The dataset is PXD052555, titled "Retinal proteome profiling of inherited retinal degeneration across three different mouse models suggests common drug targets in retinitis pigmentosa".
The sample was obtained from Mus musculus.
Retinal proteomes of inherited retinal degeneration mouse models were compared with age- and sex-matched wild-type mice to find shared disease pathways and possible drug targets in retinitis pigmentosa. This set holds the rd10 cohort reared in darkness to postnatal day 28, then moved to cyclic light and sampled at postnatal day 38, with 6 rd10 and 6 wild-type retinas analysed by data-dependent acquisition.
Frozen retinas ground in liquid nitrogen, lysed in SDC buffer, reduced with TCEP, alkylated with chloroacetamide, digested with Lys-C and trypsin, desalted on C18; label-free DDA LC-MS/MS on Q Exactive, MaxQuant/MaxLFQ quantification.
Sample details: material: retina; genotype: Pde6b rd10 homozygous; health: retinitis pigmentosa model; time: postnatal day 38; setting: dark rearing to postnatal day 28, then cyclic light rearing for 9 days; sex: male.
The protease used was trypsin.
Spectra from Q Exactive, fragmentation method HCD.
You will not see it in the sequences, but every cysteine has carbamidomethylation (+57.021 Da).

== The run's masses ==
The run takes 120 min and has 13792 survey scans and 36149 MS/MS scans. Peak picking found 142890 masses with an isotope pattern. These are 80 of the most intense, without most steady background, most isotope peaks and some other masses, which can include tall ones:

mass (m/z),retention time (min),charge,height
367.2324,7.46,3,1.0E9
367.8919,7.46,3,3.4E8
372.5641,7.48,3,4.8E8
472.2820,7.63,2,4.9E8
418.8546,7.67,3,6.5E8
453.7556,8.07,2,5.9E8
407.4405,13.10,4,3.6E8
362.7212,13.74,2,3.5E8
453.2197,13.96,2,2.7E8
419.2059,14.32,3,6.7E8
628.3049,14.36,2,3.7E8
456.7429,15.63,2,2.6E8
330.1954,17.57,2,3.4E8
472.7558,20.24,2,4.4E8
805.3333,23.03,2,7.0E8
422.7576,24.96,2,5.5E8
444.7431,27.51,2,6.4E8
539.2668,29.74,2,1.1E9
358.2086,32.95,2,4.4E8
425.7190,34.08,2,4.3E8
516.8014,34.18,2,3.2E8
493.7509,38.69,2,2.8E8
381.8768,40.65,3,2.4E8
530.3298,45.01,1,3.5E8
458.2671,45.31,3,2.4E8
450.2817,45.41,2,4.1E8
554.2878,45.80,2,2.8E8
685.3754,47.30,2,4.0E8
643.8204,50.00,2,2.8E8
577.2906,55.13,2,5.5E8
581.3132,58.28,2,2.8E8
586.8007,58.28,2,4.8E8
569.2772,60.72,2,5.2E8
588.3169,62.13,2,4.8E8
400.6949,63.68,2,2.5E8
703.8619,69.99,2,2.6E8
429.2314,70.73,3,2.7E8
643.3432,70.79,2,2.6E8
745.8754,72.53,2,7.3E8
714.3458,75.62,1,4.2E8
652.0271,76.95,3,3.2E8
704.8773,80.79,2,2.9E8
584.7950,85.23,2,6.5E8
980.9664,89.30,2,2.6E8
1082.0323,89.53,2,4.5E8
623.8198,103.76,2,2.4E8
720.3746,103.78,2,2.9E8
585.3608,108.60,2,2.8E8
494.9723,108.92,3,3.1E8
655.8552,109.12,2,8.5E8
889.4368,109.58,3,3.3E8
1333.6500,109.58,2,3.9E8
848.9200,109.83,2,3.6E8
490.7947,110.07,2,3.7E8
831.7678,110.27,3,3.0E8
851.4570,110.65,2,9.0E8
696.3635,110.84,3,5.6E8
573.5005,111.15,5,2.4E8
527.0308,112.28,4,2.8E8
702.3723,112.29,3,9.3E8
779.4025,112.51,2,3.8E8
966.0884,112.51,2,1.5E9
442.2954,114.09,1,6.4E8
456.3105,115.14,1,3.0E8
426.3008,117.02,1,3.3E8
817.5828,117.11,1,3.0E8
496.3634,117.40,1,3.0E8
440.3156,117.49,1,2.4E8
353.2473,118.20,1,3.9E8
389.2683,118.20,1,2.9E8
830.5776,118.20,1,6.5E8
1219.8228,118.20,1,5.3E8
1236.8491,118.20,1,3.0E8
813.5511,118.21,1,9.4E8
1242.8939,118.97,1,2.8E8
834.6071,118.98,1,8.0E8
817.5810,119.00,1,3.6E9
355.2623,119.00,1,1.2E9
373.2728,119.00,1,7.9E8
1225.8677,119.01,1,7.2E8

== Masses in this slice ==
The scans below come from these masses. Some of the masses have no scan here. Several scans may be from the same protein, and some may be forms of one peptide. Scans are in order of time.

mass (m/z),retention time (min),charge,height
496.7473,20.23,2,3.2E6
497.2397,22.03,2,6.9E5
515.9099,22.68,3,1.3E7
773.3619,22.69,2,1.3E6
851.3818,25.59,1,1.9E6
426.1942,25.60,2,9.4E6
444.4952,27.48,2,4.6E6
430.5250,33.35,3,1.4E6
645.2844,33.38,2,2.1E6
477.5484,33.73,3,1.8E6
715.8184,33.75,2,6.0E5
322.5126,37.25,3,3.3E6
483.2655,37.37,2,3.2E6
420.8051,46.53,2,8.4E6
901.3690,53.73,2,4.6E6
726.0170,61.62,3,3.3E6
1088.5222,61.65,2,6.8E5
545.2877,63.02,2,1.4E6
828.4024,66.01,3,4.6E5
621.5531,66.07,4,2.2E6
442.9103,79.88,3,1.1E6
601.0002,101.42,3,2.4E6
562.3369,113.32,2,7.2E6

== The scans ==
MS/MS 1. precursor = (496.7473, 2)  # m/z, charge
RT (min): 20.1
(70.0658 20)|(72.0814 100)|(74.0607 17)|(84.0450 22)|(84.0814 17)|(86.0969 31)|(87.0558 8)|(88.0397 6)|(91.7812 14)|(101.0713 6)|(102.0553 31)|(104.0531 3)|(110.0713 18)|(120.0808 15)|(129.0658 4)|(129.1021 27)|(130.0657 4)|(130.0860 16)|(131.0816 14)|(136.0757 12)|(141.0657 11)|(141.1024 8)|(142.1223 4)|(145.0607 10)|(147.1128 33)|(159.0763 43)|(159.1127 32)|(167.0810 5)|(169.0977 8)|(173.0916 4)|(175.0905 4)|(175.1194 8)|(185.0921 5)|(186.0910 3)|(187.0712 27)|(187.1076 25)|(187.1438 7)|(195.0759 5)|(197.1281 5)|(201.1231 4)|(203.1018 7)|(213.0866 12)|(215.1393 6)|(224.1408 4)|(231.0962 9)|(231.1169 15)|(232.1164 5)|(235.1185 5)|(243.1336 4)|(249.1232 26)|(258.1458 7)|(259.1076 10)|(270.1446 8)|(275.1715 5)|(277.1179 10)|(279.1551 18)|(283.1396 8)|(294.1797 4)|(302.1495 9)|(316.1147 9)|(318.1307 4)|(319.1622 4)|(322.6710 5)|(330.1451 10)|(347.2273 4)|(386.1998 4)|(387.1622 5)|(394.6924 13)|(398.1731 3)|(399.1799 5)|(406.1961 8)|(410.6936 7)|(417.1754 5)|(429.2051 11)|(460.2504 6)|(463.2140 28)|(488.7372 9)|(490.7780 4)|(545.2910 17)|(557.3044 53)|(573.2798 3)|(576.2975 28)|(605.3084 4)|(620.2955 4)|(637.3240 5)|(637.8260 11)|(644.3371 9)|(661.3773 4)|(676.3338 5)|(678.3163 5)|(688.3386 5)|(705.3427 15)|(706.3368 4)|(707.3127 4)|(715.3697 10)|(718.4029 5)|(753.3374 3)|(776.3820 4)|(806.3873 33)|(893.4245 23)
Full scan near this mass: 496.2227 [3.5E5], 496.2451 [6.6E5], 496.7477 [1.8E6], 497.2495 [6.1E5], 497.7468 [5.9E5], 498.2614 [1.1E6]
Matches:
- VSTELGSGDK (99%)
From: Protein LZIC (Lzic, Q8K3C3)
Interpreted peaks: y1 at 147.11; y3 at 319.16; y4 at 406.20; y5 at 463.21; y6 at 576.30; y7 at 705.34; y8 at 806.39; y9 at 893.42; b2 at 187.11; y1-H2O at 129.10; y1-NH3 at 130.09; y8-H2O(2+) at 394.69; b2-H2O at 169.10; b3-H2O at 270.14; a2 at 159.11; int. LGS at 258.15; int. STE at 318.13; imm(V) at 72.08; imm(T) at 74.06; imm(E-H2O) at 84.05; imm(K-NH3) at 84.08; imm(L/I) at 86.10; imm(D) at 88.04; imm(E) at 102.06

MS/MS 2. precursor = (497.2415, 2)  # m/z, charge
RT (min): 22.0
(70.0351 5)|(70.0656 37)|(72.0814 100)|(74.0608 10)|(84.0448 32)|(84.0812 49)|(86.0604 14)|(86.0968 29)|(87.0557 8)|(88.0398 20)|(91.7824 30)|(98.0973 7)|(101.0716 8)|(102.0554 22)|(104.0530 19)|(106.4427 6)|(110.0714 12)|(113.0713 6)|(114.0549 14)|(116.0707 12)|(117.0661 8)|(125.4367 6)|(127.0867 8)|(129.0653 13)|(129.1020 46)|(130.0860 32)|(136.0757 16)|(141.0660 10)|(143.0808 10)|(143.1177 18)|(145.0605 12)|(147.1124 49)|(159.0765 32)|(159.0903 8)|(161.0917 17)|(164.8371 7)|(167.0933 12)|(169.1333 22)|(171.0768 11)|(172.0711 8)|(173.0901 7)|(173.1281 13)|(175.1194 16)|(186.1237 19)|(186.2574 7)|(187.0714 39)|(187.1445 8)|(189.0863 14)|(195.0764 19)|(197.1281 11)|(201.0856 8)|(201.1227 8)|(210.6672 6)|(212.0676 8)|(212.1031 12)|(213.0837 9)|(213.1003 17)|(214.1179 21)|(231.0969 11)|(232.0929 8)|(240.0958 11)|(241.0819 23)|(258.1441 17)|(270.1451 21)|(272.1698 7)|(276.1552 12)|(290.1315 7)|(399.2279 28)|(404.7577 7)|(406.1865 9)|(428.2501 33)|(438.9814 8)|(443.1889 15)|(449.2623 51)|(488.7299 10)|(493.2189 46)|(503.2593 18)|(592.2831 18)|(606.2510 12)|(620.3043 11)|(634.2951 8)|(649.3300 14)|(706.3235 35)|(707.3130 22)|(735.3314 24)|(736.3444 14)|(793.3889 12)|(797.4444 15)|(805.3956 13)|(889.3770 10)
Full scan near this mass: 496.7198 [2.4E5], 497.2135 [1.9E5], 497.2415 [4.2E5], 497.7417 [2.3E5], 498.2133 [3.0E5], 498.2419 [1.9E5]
Matches:
- STVNVSACR (99%)
From: High mobility group nucleosome-binding domain-containing protein 3 (Hmgn3, A0A087WSB8)
Interpreted peaks: y1 at 175.12; y3 at 406.19; y4 at 493.22; y5 at 592.28; y6 at 706.32; y7 at 805.40; b2 at 189.09; b2-H2O at 171.08; b3-H2O at 270.15; a2 at 161.09; p-NH3(2+) at 488.73; imm(V) at 72.08; imm(T) at 74.06; imm(N) at 87.06

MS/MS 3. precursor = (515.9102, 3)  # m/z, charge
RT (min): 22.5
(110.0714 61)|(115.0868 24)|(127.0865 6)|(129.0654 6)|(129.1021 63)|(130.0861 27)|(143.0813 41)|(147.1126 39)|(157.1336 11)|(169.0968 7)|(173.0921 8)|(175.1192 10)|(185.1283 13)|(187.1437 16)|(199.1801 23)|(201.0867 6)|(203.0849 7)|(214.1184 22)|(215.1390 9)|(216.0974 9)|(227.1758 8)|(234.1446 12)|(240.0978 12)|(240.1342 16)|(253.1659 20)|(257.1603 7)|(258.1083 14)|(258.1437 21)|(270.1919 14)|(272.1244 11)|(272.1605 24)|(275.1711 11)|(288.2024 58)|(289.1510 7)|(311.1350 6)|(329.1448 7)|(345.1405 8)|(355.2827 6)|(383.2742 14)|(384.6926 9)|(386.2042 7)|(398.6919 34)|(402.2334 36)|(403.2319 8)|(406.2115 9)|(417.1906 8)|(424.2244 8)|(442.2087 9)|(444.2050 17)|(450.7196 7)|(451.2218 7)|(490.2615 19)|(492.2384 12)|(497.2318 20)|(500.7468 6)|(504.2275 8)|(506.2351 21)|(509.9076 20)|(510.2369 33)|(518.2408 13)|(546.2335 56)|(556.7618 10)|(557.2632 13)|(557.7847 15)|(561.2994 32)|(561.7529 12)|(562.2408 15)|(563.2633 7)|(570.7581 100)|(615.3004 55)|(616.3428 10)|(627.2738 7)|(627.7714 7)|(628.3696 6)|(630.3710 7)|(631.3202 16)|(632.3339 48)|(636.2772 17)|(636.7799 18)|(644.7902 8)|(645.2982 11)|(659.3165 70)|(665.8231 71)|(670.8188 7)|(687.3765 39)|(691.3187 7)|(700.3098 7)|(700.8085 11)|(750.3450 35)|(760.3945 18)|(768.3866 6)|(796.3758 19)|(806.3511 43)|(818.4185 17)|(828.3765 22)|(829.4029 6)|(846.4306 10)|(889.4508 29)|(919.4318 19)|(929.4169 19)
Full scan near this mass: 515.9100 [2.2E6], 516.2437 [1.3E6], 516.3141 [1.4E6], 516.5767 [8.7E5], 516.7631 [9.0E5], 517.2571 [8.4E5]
Matches:
- RMEELHSQEMQK (99%)
From: Splicing factor, proline- and glutamine-rich (Sfpq, Q8VIJ6)
Interpreted peaks: y1 at 147.11; y2 at 275.17; y3 at 406.21; y6 at 750.35; y7(2+) at 444.21; y8(2+) at 500.75; b3 at 417.19; b4 at 546.23; b5 at 659.32; b6 at 796.38; b6(2+) at 398.69; b7(2+) at 442.21; b8(2+) at 506.24; b9(2+) at 570.76; b10(2+) at 636.28; b11(2+) at 700.31; y1-H2O at 129.10; y1-NH3 at 130.09; y2-H2O at 257.16; y2-NH3 at 258.14; y5-H2O at 645.30; y8-NH3(2+) at 492.24; b8-H2O(2+) at 497.23; b9-H2O(2+) at 561.75; b9-NH3(2+) at 562.24; b10-H2O(2+) at 627.27; b10-NH3(2+) at 627.77; a4 at 518.24; a5 at 631.32; a6 at 768.39; p-H2O(3+) at 509.91; p-NH3(3+) at 510.24; int. SQE at 345.14; imm(H) at 110.07; b10(2+) iso1 at 636.78; b11(2+) iso1 at 700.81

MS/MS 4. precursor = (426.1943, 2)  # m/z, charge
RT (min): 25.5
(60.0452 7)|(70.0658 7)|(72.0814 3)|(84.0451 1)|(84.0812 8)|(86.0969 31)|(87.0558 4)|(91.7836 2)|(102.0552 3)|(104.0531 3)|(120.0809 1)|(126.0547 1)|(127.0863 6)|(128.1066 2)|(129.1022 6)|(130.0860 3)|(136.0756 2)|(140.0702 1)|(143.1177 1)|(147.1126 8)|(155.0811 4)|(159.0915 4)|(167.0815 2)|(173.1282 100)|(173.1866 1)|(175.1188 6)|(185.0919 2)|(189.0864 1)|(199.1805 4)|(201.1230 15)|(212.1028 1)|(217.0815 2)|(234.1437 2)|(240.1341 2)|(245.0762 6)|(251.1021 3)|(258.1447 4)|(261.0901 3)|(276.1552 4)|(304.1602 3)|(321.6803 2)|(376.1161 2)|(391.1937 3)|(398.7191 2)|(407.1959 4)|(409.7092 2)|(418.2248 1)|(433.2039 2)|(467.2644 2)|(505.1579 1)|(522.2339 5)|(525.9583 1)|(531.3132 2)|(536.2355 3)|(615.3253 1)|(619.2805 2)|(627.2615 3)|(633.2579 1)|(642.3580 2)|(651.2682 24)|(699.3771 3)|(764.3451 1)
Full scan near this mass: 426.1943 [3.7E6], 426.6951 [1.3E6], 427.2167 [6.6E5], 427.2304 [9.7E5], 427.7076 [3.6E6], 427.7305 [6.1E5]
Matches:
- SLDEMEK (99%)
From: Splicing factor, proline- and glutamine-rich (Sfpq, Q8VIJ6)
Interpreted peaks: y1 at 147.11; y2 at 276.16; y3 at 407.20; y4 at 536.24; y5 at 651.27; y6 at 764.35; b2 at 201.12; y1-H2O at 129.10; y1-NH3 at 130.09; y2-H2O at 258.14; y5-H2O at 633.26; a1 at 60.05; a2 at 173.13; int. DE-CO at 217.08; int. DE at 245.08; int. EM at 261.09; int. DEM at 376.12; int. DEME at 505.16; imm(E-H2O) at 84.05; imm(K-NH3) at 84.08; imm(L/I) at 86.10; imm(E) at 102.06; imm(M) at 104.05

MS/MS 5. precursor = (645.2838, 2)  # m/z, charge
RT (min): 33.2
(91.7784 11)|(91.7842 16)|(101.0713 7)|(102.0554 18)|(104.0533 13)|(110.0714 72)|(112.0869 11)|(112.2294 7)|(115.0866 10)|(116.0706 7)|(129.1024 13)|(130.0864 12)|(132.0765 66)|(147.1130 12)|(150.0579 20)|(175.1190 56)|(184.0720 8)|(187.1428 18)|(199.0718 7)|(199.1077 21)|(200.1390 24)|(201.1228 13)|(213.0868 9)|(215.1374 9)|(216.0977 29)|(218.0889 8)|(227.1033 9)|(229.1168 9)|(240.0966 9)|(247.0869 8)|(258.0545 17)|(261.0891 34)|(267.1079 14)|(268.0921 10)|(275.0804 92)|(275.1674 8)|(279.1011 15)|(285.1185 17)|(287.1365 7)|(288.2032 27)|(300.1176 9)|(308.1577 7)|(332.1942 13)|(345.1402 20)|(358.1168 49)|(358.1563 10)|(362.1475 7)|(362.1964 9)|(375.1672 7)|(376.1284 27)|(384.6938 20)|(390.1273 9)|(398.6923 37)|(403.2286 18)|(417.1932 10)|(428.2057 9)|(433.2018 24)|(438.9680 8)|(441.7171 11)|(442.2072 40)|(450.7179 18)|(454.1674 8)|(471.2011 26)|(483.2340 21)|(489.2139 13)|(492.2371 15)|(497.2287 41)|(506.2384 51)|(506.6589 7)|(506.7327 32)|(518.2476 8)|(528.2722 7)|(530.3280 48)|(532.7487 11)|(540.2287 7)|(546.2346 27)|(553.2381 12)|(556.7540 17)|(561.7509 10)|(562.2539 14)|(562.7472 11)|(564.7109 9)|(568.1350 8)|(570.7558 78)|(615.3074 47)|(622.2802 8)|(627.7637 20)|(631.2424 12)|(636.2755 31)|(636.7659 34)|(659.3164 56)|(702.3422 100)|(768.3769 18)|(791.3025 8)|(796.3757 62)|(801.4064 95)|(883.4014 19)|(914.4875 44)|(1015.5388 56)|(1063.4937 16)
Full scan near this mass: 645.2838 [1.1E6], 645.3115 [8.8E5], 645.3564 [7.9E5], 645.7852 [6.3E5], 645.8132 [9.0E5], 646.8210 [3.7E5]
Against scan 3, the neutral mass is about 256.16 Da lighter. Recurring here: scan 3's b3, b4, b5, b6, b6(2+), b7(2+), b8(2+) and b9(2+). Moved by the same mass: that scan's y3 to 150.06 (y1 here).
Matches:
- RMEELHSQEM (99%)
From: Splicing factor, proline- and glutamine-rich (Sfpq, Q8VIJ6)
Interpreted peaks: y1 at 150.06; y2 at 279.10; y5 at 631.24; b3 at 417.19; b4 at 546.23; b5 at 659.32; b6 at 796.38; b6(2+) at 398.69; b7 at 883.40; b7(2+) at 442.21; b8(2+) at 506.24; b9(2+) at 570.76; y2-H2O at 261.09; y3-NH3 at 390.13; b7-H2O(2+) at 433.20; b8-H2O(2+) at 497.23; b9-H2O(2+) at 561.75; b9-NH3(2+) at 562.25; a6 at 768.38; p-H2O(2+) at 636.28; p-NH3(2+) at 636.77; int. SQE at 345.14; imm(Q) at 101.07; imm(E) at 102.06; imm(M) at 104.05; imm(H) at 110.07; imm(R-NH3) at 112.09

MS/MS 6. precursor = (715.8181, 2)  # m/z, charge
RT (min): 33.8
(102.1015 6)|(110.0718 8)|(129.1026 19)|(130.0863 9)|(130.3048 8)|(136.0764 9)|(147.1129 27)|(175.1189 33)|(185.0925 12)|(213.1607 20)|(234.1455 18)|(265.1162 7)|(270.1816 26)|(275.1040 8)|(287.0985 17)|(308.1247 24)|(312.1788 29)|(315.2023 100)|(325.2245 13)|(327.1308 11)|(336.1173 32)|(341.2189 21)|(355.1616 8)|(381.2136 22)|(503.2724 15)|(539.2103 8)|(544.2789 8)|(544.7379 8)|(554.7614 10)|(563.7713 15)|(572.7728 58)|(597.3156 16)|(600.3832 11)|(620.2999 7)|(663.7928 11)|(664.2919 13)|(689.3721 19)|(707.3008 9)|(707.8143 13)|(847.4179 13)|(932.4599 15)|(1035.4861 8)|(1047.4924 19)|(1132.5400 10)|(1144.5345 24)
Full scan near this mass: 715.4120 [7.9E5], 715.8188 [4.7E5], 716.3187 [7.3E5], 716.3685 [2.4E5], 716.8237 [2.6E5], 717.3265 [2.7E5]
Matches:
- DGNPDNETYLHR (99%)
From: ATP-dependent RNA helicase DDX19A (Ddx19a, Q61655)
Interpreted peaks: y1 at 175.12; y2 at 312.18; y5 at 689.37; y7 at 932.46; y8 at 1047.49; y9 at 1144.53; y9(2+) at 572.77; b3 at 287.10; y9-H2O(2+) at 563.77; p-NH3(2+) at 707.30; int. NPD at 327.13; imm(H) at 110.07; imm(Y) at 136.08

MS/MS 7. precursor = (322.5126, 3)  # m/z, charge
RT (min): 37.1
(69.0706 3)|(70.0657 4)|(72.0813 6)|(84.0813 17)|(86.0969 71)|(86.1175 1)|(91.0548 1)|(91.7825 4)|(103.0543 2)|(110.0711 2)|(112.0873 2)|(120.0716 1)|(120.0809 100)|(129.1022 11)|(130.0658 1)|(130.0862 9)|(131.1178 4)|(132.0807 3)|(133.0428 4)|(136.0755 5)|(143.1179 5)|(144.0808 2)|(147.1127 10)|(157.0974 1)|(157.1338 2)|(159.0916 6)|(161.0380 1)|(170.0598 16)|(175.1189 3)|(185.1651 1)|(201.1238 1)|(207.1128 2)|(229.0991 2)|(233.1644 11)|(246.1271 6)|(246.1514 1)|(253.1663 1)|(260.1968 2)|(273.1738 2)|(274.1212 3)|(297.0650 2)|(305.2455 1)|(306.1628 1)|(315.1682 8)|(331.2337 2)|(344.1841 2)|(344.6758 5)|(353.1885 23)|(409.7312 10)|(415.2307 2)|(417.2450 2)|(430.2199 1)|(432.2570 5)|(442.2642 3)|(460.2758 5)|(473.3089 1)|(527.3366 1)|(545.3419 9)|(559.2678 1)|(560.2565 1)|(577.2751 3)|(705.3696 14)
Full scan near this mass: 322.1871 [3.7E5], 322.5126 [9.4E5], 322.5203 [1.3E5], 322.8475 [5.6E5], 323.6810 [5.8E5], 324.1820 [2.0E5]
Matches:
- FICIREK (99%)
From: Clathrin heavy chain 1 (Cltc, Q68FD5)
Interpreted peaks: y1 at 147.11; y3 at 432.26; y4 at 545.34; y4(2+) at 273.17; y5 at 705.37; y5(2+) at 353.19; y6(2+) at 409.73; y1-H2O at 129.10; y1-NH3 at 130.09; y2-NH3(2+) at 130.07; y3-NH3 at 415.23; y5-H2O(2+) at 344.18; y5-NH3(2+) at 344.68; a2 at 233.16; int. IC-CO at 246.13; int. IC at 274.12; int. CIR at 430.22; int. CIRE at 559.27; imm(K-NH3) at 84.08; imm(L/I) at 86.10; imm(R-NH3) at 112.09; imm(F) at 120.08; imm(C(cam)) at 133.04

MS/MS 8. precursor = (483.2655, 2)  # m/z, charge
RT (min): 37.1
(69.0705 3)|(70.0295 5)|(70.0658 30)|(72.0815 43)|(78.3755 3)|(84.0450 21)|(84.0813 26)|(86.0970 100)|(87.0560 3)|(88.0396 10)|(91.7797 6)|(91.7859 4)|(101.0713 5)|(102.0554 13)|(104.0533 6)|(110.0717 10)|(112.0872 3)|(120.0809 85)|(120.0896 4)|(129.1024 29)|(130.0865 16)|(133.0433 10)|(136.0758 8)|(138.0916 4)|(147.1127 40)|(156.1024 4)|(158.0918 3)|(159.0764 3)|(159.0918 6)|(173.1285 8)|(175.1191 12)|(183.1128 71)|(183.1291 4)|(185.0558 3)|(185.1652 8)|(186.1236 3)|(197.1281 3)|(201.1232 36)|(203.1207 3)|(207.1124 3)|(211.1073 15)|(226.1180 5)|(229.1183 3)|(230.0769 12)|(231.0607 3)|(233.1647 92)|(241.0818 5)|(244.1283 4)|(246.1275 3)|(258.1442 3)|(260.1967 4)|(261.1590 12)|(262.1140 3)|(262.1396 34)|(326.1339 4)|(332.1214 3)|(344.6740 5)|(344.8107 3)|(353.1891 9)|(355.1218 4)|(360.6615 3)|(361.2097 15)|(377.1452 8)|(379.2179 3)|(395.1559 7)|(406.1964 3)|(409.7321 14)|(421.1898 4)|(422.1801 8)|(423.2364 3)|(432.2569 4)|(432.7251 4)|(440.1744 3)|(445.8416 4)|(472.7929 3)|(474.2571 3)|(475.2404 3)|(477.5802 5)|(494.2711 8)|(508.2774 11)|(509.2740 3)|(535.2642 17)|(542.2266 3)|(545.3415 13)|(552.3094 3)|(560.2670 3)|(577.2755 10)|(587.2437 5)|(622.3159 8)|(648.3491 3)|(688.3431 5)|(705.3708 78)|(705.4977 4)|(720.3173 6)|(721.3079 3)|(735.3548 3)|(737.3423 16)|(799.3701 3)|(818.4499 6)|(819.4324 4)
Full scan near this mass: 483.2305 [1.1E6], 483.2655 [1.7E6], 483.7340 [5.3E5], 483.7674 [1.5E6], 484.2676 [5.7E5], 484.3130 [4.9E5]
The same neutral mass as scan 7, in a different charge state and at about the same time. The peaks in common include that scan's y1, y3, y4, y5, y5(2+) and y6(2+).
Matches:
- FICIREK (90%)
From: Clathrin heavy chain 1 (Cltc, Q68FD5)
Interpreted peaks: y1 at 147.11; y3 at 432.26; y4 at 545.34; y5 at 705.37; y5(2+) at 353.19; y6 at 818.45; y6(2+) at 409.73; b2 at 261.16; b3 at 421.19; y1-H2O at 129.10; y1-NH3 at 130.09; y2-H2O at 258.14; y5-NH3 at 688.34; y5-NH3(2+) at 344.67; a2 at 233.16; p-H2O(2+) at 474.26; imm(E-H2O) at 84.05; imm(K-NH3) at 84.08; imm(L/I) at 86.10; imm(E) at 102.06; imm(R-NH3) at 112.09; imm(F) at 120.08; imm(C(cam)) at 133.04

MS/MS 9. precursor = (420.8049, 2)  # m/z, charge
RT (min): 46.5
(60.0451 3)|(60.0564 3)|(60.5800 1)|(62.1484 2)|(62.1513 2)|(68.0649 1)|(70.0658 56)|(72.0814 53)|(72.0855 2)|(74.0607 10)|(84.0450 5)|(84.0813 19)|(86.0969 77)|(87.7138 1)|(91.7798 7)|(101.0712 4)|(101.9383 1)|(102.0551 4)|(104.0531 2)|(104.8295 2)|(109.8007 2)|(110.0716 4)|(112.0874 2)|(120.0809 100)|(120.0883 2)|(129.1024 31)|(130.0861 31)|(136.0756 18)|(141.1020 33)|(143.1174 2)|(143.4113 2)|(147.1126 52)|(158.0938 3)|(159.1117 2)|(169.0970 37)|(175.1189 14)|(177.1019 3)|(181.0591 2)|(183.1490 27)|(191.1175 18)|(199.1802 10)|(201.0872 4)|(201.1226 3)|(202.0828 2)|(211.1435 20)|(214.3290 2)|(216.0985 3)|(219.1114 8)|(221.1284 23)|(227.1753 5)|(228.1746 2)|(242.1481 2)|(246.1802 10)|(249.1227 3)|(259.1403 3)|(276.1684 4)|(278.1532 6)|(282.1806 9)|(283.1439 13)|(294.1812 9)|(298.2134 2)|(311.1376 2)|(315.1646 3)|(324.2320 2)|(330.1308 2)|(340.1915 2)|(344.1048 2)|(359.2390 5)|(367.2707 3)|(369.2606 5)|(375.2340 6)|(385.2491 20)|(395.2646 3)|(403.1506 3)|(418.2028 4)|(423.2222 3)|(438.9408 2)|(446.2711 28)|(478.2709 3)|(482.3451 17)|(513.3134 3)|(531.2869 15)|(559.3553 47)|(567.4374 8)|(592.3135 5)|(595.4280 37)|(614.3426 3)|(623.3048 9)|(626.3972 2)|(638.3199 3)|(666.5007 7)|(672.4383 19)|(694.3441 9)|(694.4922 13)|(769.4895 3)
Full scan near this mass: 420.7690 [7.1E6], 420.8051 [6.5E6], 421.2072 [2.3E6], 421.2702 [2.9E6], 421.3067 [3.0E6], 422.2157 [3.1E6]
Matches: no reliable match
Seems to contain ions of: APIIAVTR (2+), giving b2 at 169.10; y1 at 175.12; y2 at 276.17; b3 at 282.18; y3 at 375.23; b4 at 395.26; y4 at 446.27; y5 at 559.36; y6 at 672.44; y7 at 769.49

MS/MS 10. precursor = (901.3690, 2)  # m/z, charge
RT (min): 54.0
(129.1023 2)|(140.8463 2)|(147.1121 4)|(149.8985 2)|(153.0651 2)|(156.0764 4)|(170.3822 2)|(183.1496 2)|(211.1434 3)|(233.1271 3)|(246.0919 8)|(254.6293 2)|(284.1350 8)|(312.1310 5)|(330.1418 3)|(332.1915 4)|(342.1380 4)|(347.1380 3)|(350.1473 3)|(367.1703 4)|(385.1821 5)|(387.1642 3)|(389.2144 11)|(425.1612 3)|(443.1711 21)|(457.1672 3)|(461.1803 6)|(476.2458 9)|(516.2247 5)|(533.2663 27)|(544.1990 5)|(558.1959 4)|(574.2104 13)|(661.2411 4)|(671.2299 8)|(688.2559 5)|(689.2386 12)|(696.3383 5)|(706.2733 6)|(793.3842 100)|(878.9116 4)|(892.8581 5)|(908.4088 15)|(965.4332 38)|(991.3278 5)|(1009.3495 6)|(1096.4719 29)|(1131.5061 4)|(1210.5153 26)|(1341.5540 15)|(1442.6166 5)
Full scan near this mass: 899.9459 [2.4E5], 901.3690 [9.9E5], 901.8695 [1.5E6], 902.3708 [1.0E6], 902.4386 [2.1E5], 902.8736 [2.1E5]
Matches:
- MGGGGTMNMGDPYGSGGQK (99%)
From: Splicing factor, proline- and glutamine-rich (Sfpq, Q8VIJ6)
Interpreted peaks: y1 at 147.11; y3 at 332.19; y4 at 389.21; y5 at 476.25; y6 at 533.27; y7 at 696.34; y8 at 793.38; y9 at 908.41; y10 at 965.43; y11 at 1096.47; y12 at 1210.52; y13 at 1341.55; y14 at 1442.62; b3 at 246.09; b6 at 461.18; b11 at 1009.35; y1-H2O at 129.10; b6-H2O at 443.17; b7-H2O at 574.21; b8-H2O at 688.26; b8-NH3 at 689.24; p-NH3(2+) at 892.86; int. SGGQ at 330.14; int. TMN at 347.14

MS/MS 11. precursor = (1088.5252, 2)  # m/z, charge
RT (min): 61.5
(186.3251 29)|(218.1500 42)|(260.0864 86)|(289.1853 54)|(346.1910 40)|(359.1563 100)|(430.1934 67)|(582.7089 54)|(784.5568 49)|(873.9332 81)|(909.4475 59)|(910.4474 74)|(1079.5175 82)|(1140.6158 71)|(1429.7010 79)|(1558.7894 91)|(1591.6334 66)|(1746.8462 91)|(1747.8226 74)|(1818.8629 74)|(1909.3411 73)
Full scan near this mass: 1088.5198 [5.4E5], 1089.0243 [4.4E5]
Matches:
- DSGVASTEDSSSSHITAAALAAK (90%)
From: Gephyrin (Gphn, Q8BUV3)
Interpreted peaks: y2 at 218.15; y3 at 289.19; y12 at 1140.62; y15 at 1429.70; y16 at 1558.79; y18 at 1746.85; y18(2+) at 873.93; y19(2+) at 909.45; b3 at 260.09; b4 at 359.16; b5 at 430.19; p-H2O(2+) at 1079.52

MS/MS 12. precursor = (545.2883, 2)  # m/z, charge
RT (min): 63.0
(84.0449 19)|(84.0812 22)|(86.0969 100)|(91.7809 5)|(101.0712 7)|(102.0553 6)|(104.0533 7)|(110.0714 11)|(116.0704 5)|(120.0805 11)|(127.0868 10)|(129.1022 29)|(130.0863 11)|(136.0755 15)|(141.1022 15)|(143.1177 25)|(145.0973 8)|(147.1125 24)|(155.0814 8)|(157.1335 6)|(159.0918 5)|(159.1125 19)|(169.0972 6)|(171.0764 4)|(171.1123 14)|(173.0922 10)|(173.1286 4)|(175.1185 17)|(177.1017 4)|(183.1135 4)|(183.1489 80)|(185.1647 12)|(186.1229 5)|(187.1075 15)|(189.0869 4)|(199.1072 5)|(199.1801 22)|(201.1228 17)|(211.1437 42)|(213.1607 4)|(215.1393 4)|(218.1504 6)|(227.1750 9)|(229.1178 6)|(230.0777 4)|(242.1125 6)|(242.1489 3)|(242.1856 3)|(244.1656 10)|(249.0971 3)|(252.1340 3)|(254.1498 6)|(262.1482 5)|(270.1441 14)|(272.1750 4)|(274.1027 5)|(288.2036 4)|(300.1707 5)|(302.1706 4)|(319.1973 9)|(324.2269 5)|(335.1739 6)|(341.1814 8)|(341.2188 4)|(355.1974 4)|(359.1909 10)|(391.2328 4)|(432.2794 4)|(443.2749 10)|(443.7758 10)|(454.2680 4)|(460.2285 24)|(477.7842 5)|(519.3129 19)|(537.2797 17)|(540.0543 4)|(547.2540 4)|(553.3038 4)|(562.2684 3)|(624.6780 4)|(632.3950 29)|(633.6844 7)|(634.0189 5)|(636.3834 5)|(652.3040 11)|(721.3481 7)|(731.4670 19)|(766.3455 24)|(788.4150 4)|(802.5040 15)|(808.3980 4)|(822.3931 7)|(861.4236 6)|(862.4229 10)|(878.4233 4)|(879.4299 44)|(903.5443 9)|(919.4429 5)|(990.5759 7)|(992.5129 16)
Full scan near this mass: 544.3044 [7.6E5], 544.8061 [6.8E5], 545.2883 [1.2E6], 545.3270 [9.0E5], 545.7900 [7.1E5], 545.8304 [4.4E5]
Matches:
- PLLNDSQFR (99%)
From: Carnitine O-palmitoyltransferase 2, mitochondrial (Cpt2, P52825)
Interpreted peaks: y1 at 175.12; y4 at 537.28; y5 at 652.30; y6 at 766.35; y7 at 879.43; y8 at 992.51; b2 at 211.14; b3 at 324.23; y7-H2O at 861.42; a2 at 183.15; int. LLN at 341.22; imm(Q-NH3) at 84.04; imm(L/I) at 86.10; imm(Q) at 101.07; imm(F) at 120.08

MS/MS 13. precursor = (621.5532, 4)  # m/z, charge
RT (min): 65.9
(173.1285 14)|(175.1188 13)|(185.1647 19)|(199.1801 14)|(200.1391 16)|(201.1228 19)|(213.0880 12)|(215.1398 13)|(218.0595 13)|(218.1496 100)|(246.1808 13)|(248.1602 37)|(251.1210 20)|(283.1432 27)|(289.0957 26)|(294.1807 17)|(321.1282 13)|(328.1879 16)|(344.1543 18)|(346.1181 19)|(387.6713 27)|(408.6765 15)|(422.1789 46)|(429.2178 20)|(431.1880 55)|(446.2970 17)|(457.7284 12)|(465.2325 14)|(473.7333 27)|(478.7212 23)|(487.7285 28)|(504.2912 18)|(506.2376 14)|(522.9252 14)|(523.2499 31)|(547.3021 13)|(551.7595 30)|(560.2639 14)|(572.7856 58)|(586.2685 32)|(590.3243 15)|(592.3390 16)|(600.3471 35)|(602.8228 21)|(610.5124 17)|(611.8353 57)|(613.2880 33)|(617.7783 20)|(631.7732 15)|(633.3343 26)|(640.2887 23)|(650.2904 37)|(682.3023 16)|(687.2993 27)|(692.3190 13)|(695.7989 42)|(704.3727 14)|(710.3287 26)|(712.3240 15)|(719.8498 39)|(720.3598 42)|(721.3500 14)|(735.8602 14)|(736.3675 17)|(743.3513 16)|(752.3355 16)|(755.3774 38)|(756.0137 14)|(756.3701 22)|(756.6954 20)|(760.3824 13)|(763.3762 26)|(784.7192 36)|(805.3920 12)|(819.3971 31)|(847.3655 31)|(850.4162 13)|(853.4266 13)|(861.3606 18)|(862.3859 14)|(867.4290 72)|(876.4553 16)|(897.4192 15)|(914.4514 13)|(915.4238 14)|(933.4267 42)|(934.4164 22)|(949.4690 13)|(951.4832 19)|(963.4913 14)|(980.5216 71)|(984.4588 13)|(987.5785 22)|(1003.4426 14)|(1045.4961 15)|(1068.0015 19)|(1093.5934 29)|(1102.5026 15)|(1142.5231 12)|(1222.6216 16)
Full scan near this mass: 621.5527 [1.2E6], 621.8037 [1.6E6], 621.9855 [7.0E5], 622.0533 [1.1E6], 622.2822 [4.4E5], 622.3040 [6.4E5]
Matches:
- MFDRHSSLAGCQIINYRTDAK (99%)
From: Clathrin heavy chain 1 (Cltc, Q68FD5)
Interpreted peaks: y2 at 218.15; y5 at 590.32; y7 at 867.43; y8 at 980.52; y9 at 1093.59; y9(2+) at 547.30; y12(2+) at 719.85; y13(2+) at 755.38; y20(3+) at 784.72; b5 at 687.30; b5(2+) at 344.15; b6(2+) at 387.67; b7 at 861.36; b7(2+) at 431.19; b8(2+) at 487.73; b9 at 1045.50; b9(2+) at 523.25; b10 at 1102.50; b10(2+) at 551.76; b11(2+) at 631.77; b12(2+) at 695.80; b13(2+) at 752.34; b19(3+) at 756.01; y2-H2O at 200.14; y2-NH3 at 201.12; y6-NH3 at 736.37; y7-NH3 at 850.42; y8-NH3 at 963.49; y10-NH3(2+) at 602.82; b7-H2O(2+) at 422.18; b8-H2O(2+) at 478.72; b13-H2O(2+) at 743.35; a2 at 251.12; int. GC at 218.06; int. CQ at 289.10; int. GCQ at 346.12

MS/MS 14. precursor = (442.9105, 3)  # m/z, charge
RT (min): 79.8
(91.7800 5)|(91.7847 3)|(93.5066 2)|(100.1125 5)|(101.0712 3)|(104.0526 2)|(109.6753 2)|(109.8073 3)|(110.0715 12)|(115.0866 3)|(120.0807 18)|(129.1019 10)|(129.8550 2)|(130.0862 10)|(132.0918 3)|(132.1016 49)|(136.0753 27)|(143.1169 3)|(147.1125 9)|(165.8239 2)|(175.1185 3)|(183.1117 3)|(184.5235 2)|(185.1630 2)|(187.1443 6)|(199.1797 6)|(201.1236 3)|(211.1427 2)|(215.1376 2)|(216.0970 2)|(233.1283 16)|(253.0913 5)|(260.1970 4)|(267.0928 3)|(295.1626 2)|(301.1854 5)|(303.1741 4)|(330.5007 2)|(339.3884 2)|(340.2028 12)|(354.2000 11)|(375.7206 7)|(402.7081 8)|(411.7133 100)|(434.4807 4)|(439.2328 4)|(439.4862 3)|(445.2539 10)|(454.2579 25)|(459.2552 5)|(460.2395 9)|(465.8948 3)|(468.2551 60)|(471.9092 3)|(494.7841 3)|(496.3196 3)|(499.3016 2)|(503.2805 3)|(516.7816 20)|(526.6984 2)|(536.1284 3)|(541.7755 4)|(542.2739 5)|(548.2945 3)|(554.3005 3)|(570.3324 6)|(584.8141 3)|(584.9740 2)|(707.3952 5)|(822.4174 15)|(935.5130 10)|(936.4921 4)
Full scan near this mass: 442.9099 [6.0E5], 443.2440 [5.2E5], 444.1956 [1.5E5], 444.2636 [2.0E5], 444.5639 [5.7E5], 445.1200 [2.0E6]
Matches: unidentified

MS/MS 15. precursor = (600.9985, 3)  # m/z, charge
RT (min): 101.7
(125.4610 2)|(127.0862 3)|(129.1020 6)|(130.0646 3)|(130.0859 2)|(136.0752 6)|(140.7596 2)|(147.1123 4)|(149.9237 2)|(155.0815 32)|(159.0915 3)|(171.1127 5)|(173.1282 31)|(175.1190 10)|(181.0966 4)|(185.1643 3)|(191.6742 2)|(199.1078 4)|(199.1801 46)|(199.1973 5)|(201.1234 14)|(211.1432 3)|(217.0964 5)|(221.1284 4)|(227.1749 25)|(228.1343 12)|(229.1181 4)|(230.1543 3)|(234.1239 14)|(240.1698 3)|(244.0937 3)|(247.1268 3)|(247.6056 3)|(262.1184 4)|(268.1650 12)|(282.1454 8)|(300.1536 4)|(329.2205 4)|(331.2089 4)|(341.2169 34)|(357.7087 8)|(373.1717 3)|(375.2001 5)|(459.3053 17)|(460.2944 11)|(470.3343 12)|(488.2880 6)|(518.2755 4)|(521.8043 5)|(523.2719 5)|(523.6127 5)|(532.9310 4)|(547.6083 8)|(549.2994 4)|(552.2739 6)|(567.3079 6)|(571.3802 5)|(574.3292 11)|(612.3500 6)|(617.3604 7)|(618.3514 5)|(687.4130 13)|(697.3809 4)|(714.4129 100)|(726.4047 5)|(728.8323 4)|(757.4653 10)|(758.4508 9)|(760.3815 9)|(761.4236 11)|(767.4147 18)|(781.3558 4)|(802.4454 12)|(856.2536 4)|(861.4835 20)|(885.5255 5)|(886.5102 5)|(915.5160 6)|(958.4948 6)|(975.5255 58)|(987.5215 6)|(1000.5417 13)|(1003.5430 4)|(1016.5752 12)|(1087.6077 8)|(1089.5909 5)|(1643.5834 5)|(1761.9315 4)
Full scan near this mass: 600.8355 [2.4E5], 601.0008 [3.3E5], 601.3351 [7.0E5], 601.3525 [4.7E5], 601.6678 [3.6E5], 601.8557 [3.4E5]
Matches:
- PGLPTTFATLDIDGVRK (99%)
From: Gephyrin (Gphn, Q8BUV3)
Interpreted peaks: y1 at 147.11; y4 at 459.31; y4(2+) at 230.15; y5 at 574.33; y6 at 687.41; y7 at 802.45; y8 at 915.52; y9 at 1016.58; y10 at 1087.61; y14(2+) at 767.41; b2 at 155.08; b3 at 268.17; b6 at 567.31; y1-H2O at 129.10; y1-NH3 at 130.09; b6-H2O at 549.30; a2 at 127.09; a3 at 240.17

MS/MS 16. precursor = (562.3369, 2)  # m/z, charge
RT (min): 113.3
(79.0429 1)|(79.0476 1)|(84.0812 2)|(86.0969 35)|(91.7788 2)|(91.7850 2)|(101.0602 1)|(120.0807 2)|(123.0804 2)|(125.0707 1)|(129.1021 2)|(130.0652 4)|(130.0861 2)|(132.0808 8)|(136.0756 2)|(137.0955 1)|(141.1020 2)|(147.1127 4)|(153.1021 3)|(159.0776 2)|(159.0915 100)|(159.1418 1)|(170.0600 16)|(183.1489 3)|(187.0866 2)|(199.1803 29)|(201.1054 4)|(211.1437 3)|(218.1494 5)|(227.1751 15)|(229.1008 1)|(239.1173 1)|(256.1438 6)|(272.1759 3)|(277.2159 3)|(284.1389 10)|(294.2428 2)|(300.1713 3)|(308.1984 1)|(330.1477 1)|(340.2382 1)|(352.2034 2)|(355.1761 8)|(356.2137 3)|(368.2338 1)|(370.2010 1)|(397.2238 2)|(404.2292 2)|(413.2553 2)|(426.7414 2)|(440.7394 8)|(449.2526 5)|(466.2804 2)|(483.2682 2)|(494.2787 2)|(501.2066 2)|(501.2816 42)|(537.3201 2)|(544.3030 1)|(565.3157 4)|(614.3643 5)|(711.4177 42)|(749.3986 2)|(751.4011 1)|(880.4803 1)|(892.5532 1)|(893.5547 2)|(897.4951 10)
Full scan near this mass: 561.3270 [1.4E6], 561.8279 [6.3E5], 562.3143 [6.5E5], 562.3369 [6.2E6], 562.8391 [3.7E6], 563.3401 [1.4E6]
Matches:
- LLWPLPWAK (99%)
From: Small integral membrane protein 40, pseudogene (Smim40-ps, A0A2I3BR68)
Interpreted peaks: y1 at 147.11; y2 at 218.15; y3 at 404.23; y4 at 501.28; y5 at 614.36; y6 at 711.42; y6(2+) at 356.21; y7 at 897.50; y7(2+) at 449.25; b2 at 227.18; b3 at 413.26; y1-H2O at 129.10; y1-NH3 at 130.09; y4-H2O at 483.27; y7-NH3(2+) at 440.74; a2 at 199.18; int. PL-CO at 183.15; int. PL at 211.14; int. WP-CO at 256.14; int. LW-CO at 272.18; int. WP at 284.14; int. LW at 300.17; int. PLP at 308.20; int. PWA at 355.18; int. LWP at 397.22; int. WPLP at 494.28; int. PLPWA at 565.32; imm(K-NH3) at 84.08; imm(L/I) at 86.10; imm(W) at 159.09

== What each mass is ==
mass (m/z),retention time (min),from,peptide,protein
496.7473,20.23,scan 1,VSTELGSGDK,Lzic
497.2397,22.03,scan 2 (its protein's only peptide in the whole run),STVNVSACR,Hmgn3 (rests on one peptide)
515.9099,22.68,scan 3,RMEELHSQEMQK,Sfpq
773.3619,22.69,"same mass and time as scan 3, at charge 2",RMEELHSQEMQK,Sfpq
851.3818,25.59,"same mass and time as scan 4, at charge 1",SLDEMEK,Sfpq
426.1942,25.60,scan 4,SLDEMEK,Sfpq
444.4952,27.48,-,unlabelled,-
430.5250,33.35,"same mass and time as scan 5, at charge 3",RMEELHSQEM,Sfpq
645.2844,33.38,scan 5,RMEELHSQEM,Sfpq
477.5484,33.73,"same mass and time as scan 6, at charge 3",DGNPDNETYLHR,Ddx19a
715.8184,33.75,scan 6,DGNPDNETYLHR,Ddx19a
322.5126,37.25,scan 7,FICIREK,Cltc
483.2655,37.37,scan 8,FICIREK,Cltc
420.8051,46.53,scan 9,unlabelled,-
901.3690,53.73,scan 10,MGGGGTMNMGDPYGSGGQK,Sfpq
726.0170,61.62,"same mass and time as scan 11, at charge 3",DSGVASTEDSSSSHITAAALAAK,Gphn
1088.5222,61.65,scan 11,DSGVASTEDSSSSHITAAALAAK,Gphn
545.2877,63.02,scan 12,PLLNDSQFR,Cpt2
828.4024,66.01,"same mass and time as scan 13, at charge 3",MFDRHSSLAGCQIINYRTDAK,Cltc
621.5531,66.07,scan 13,MFDRHSSLAGCQIINYRTDAK,Cltc
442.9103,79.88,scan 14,unlabelled,-
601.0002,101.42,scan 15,PGLPTTFATLDIDGVRK,Gphn
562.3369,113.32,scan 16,LLWPLPWAK,Smim40-ps

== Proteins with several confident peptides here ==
- Scans 3, 4, 5 and 10: 4 peptides of Splicing factor, proline- and glutamine-rich (Sfpq, Q8VIJ6). These scans cover residues 488-494, 540-551 and 604-622 of its 699 residues.
- Scans 7, 8 and 13: 2 peptides of Clathrin heavy chain 1 (Cltc, Q68FD5). These scans cover residues 37-43 and 141-161 of its 1675 residues.
- Scans 11 and 15: 2 peptides of Gephyrin (Gphn, Q8BUV3). These scans cover residues 221-243 and 636-652 of its 769 residues.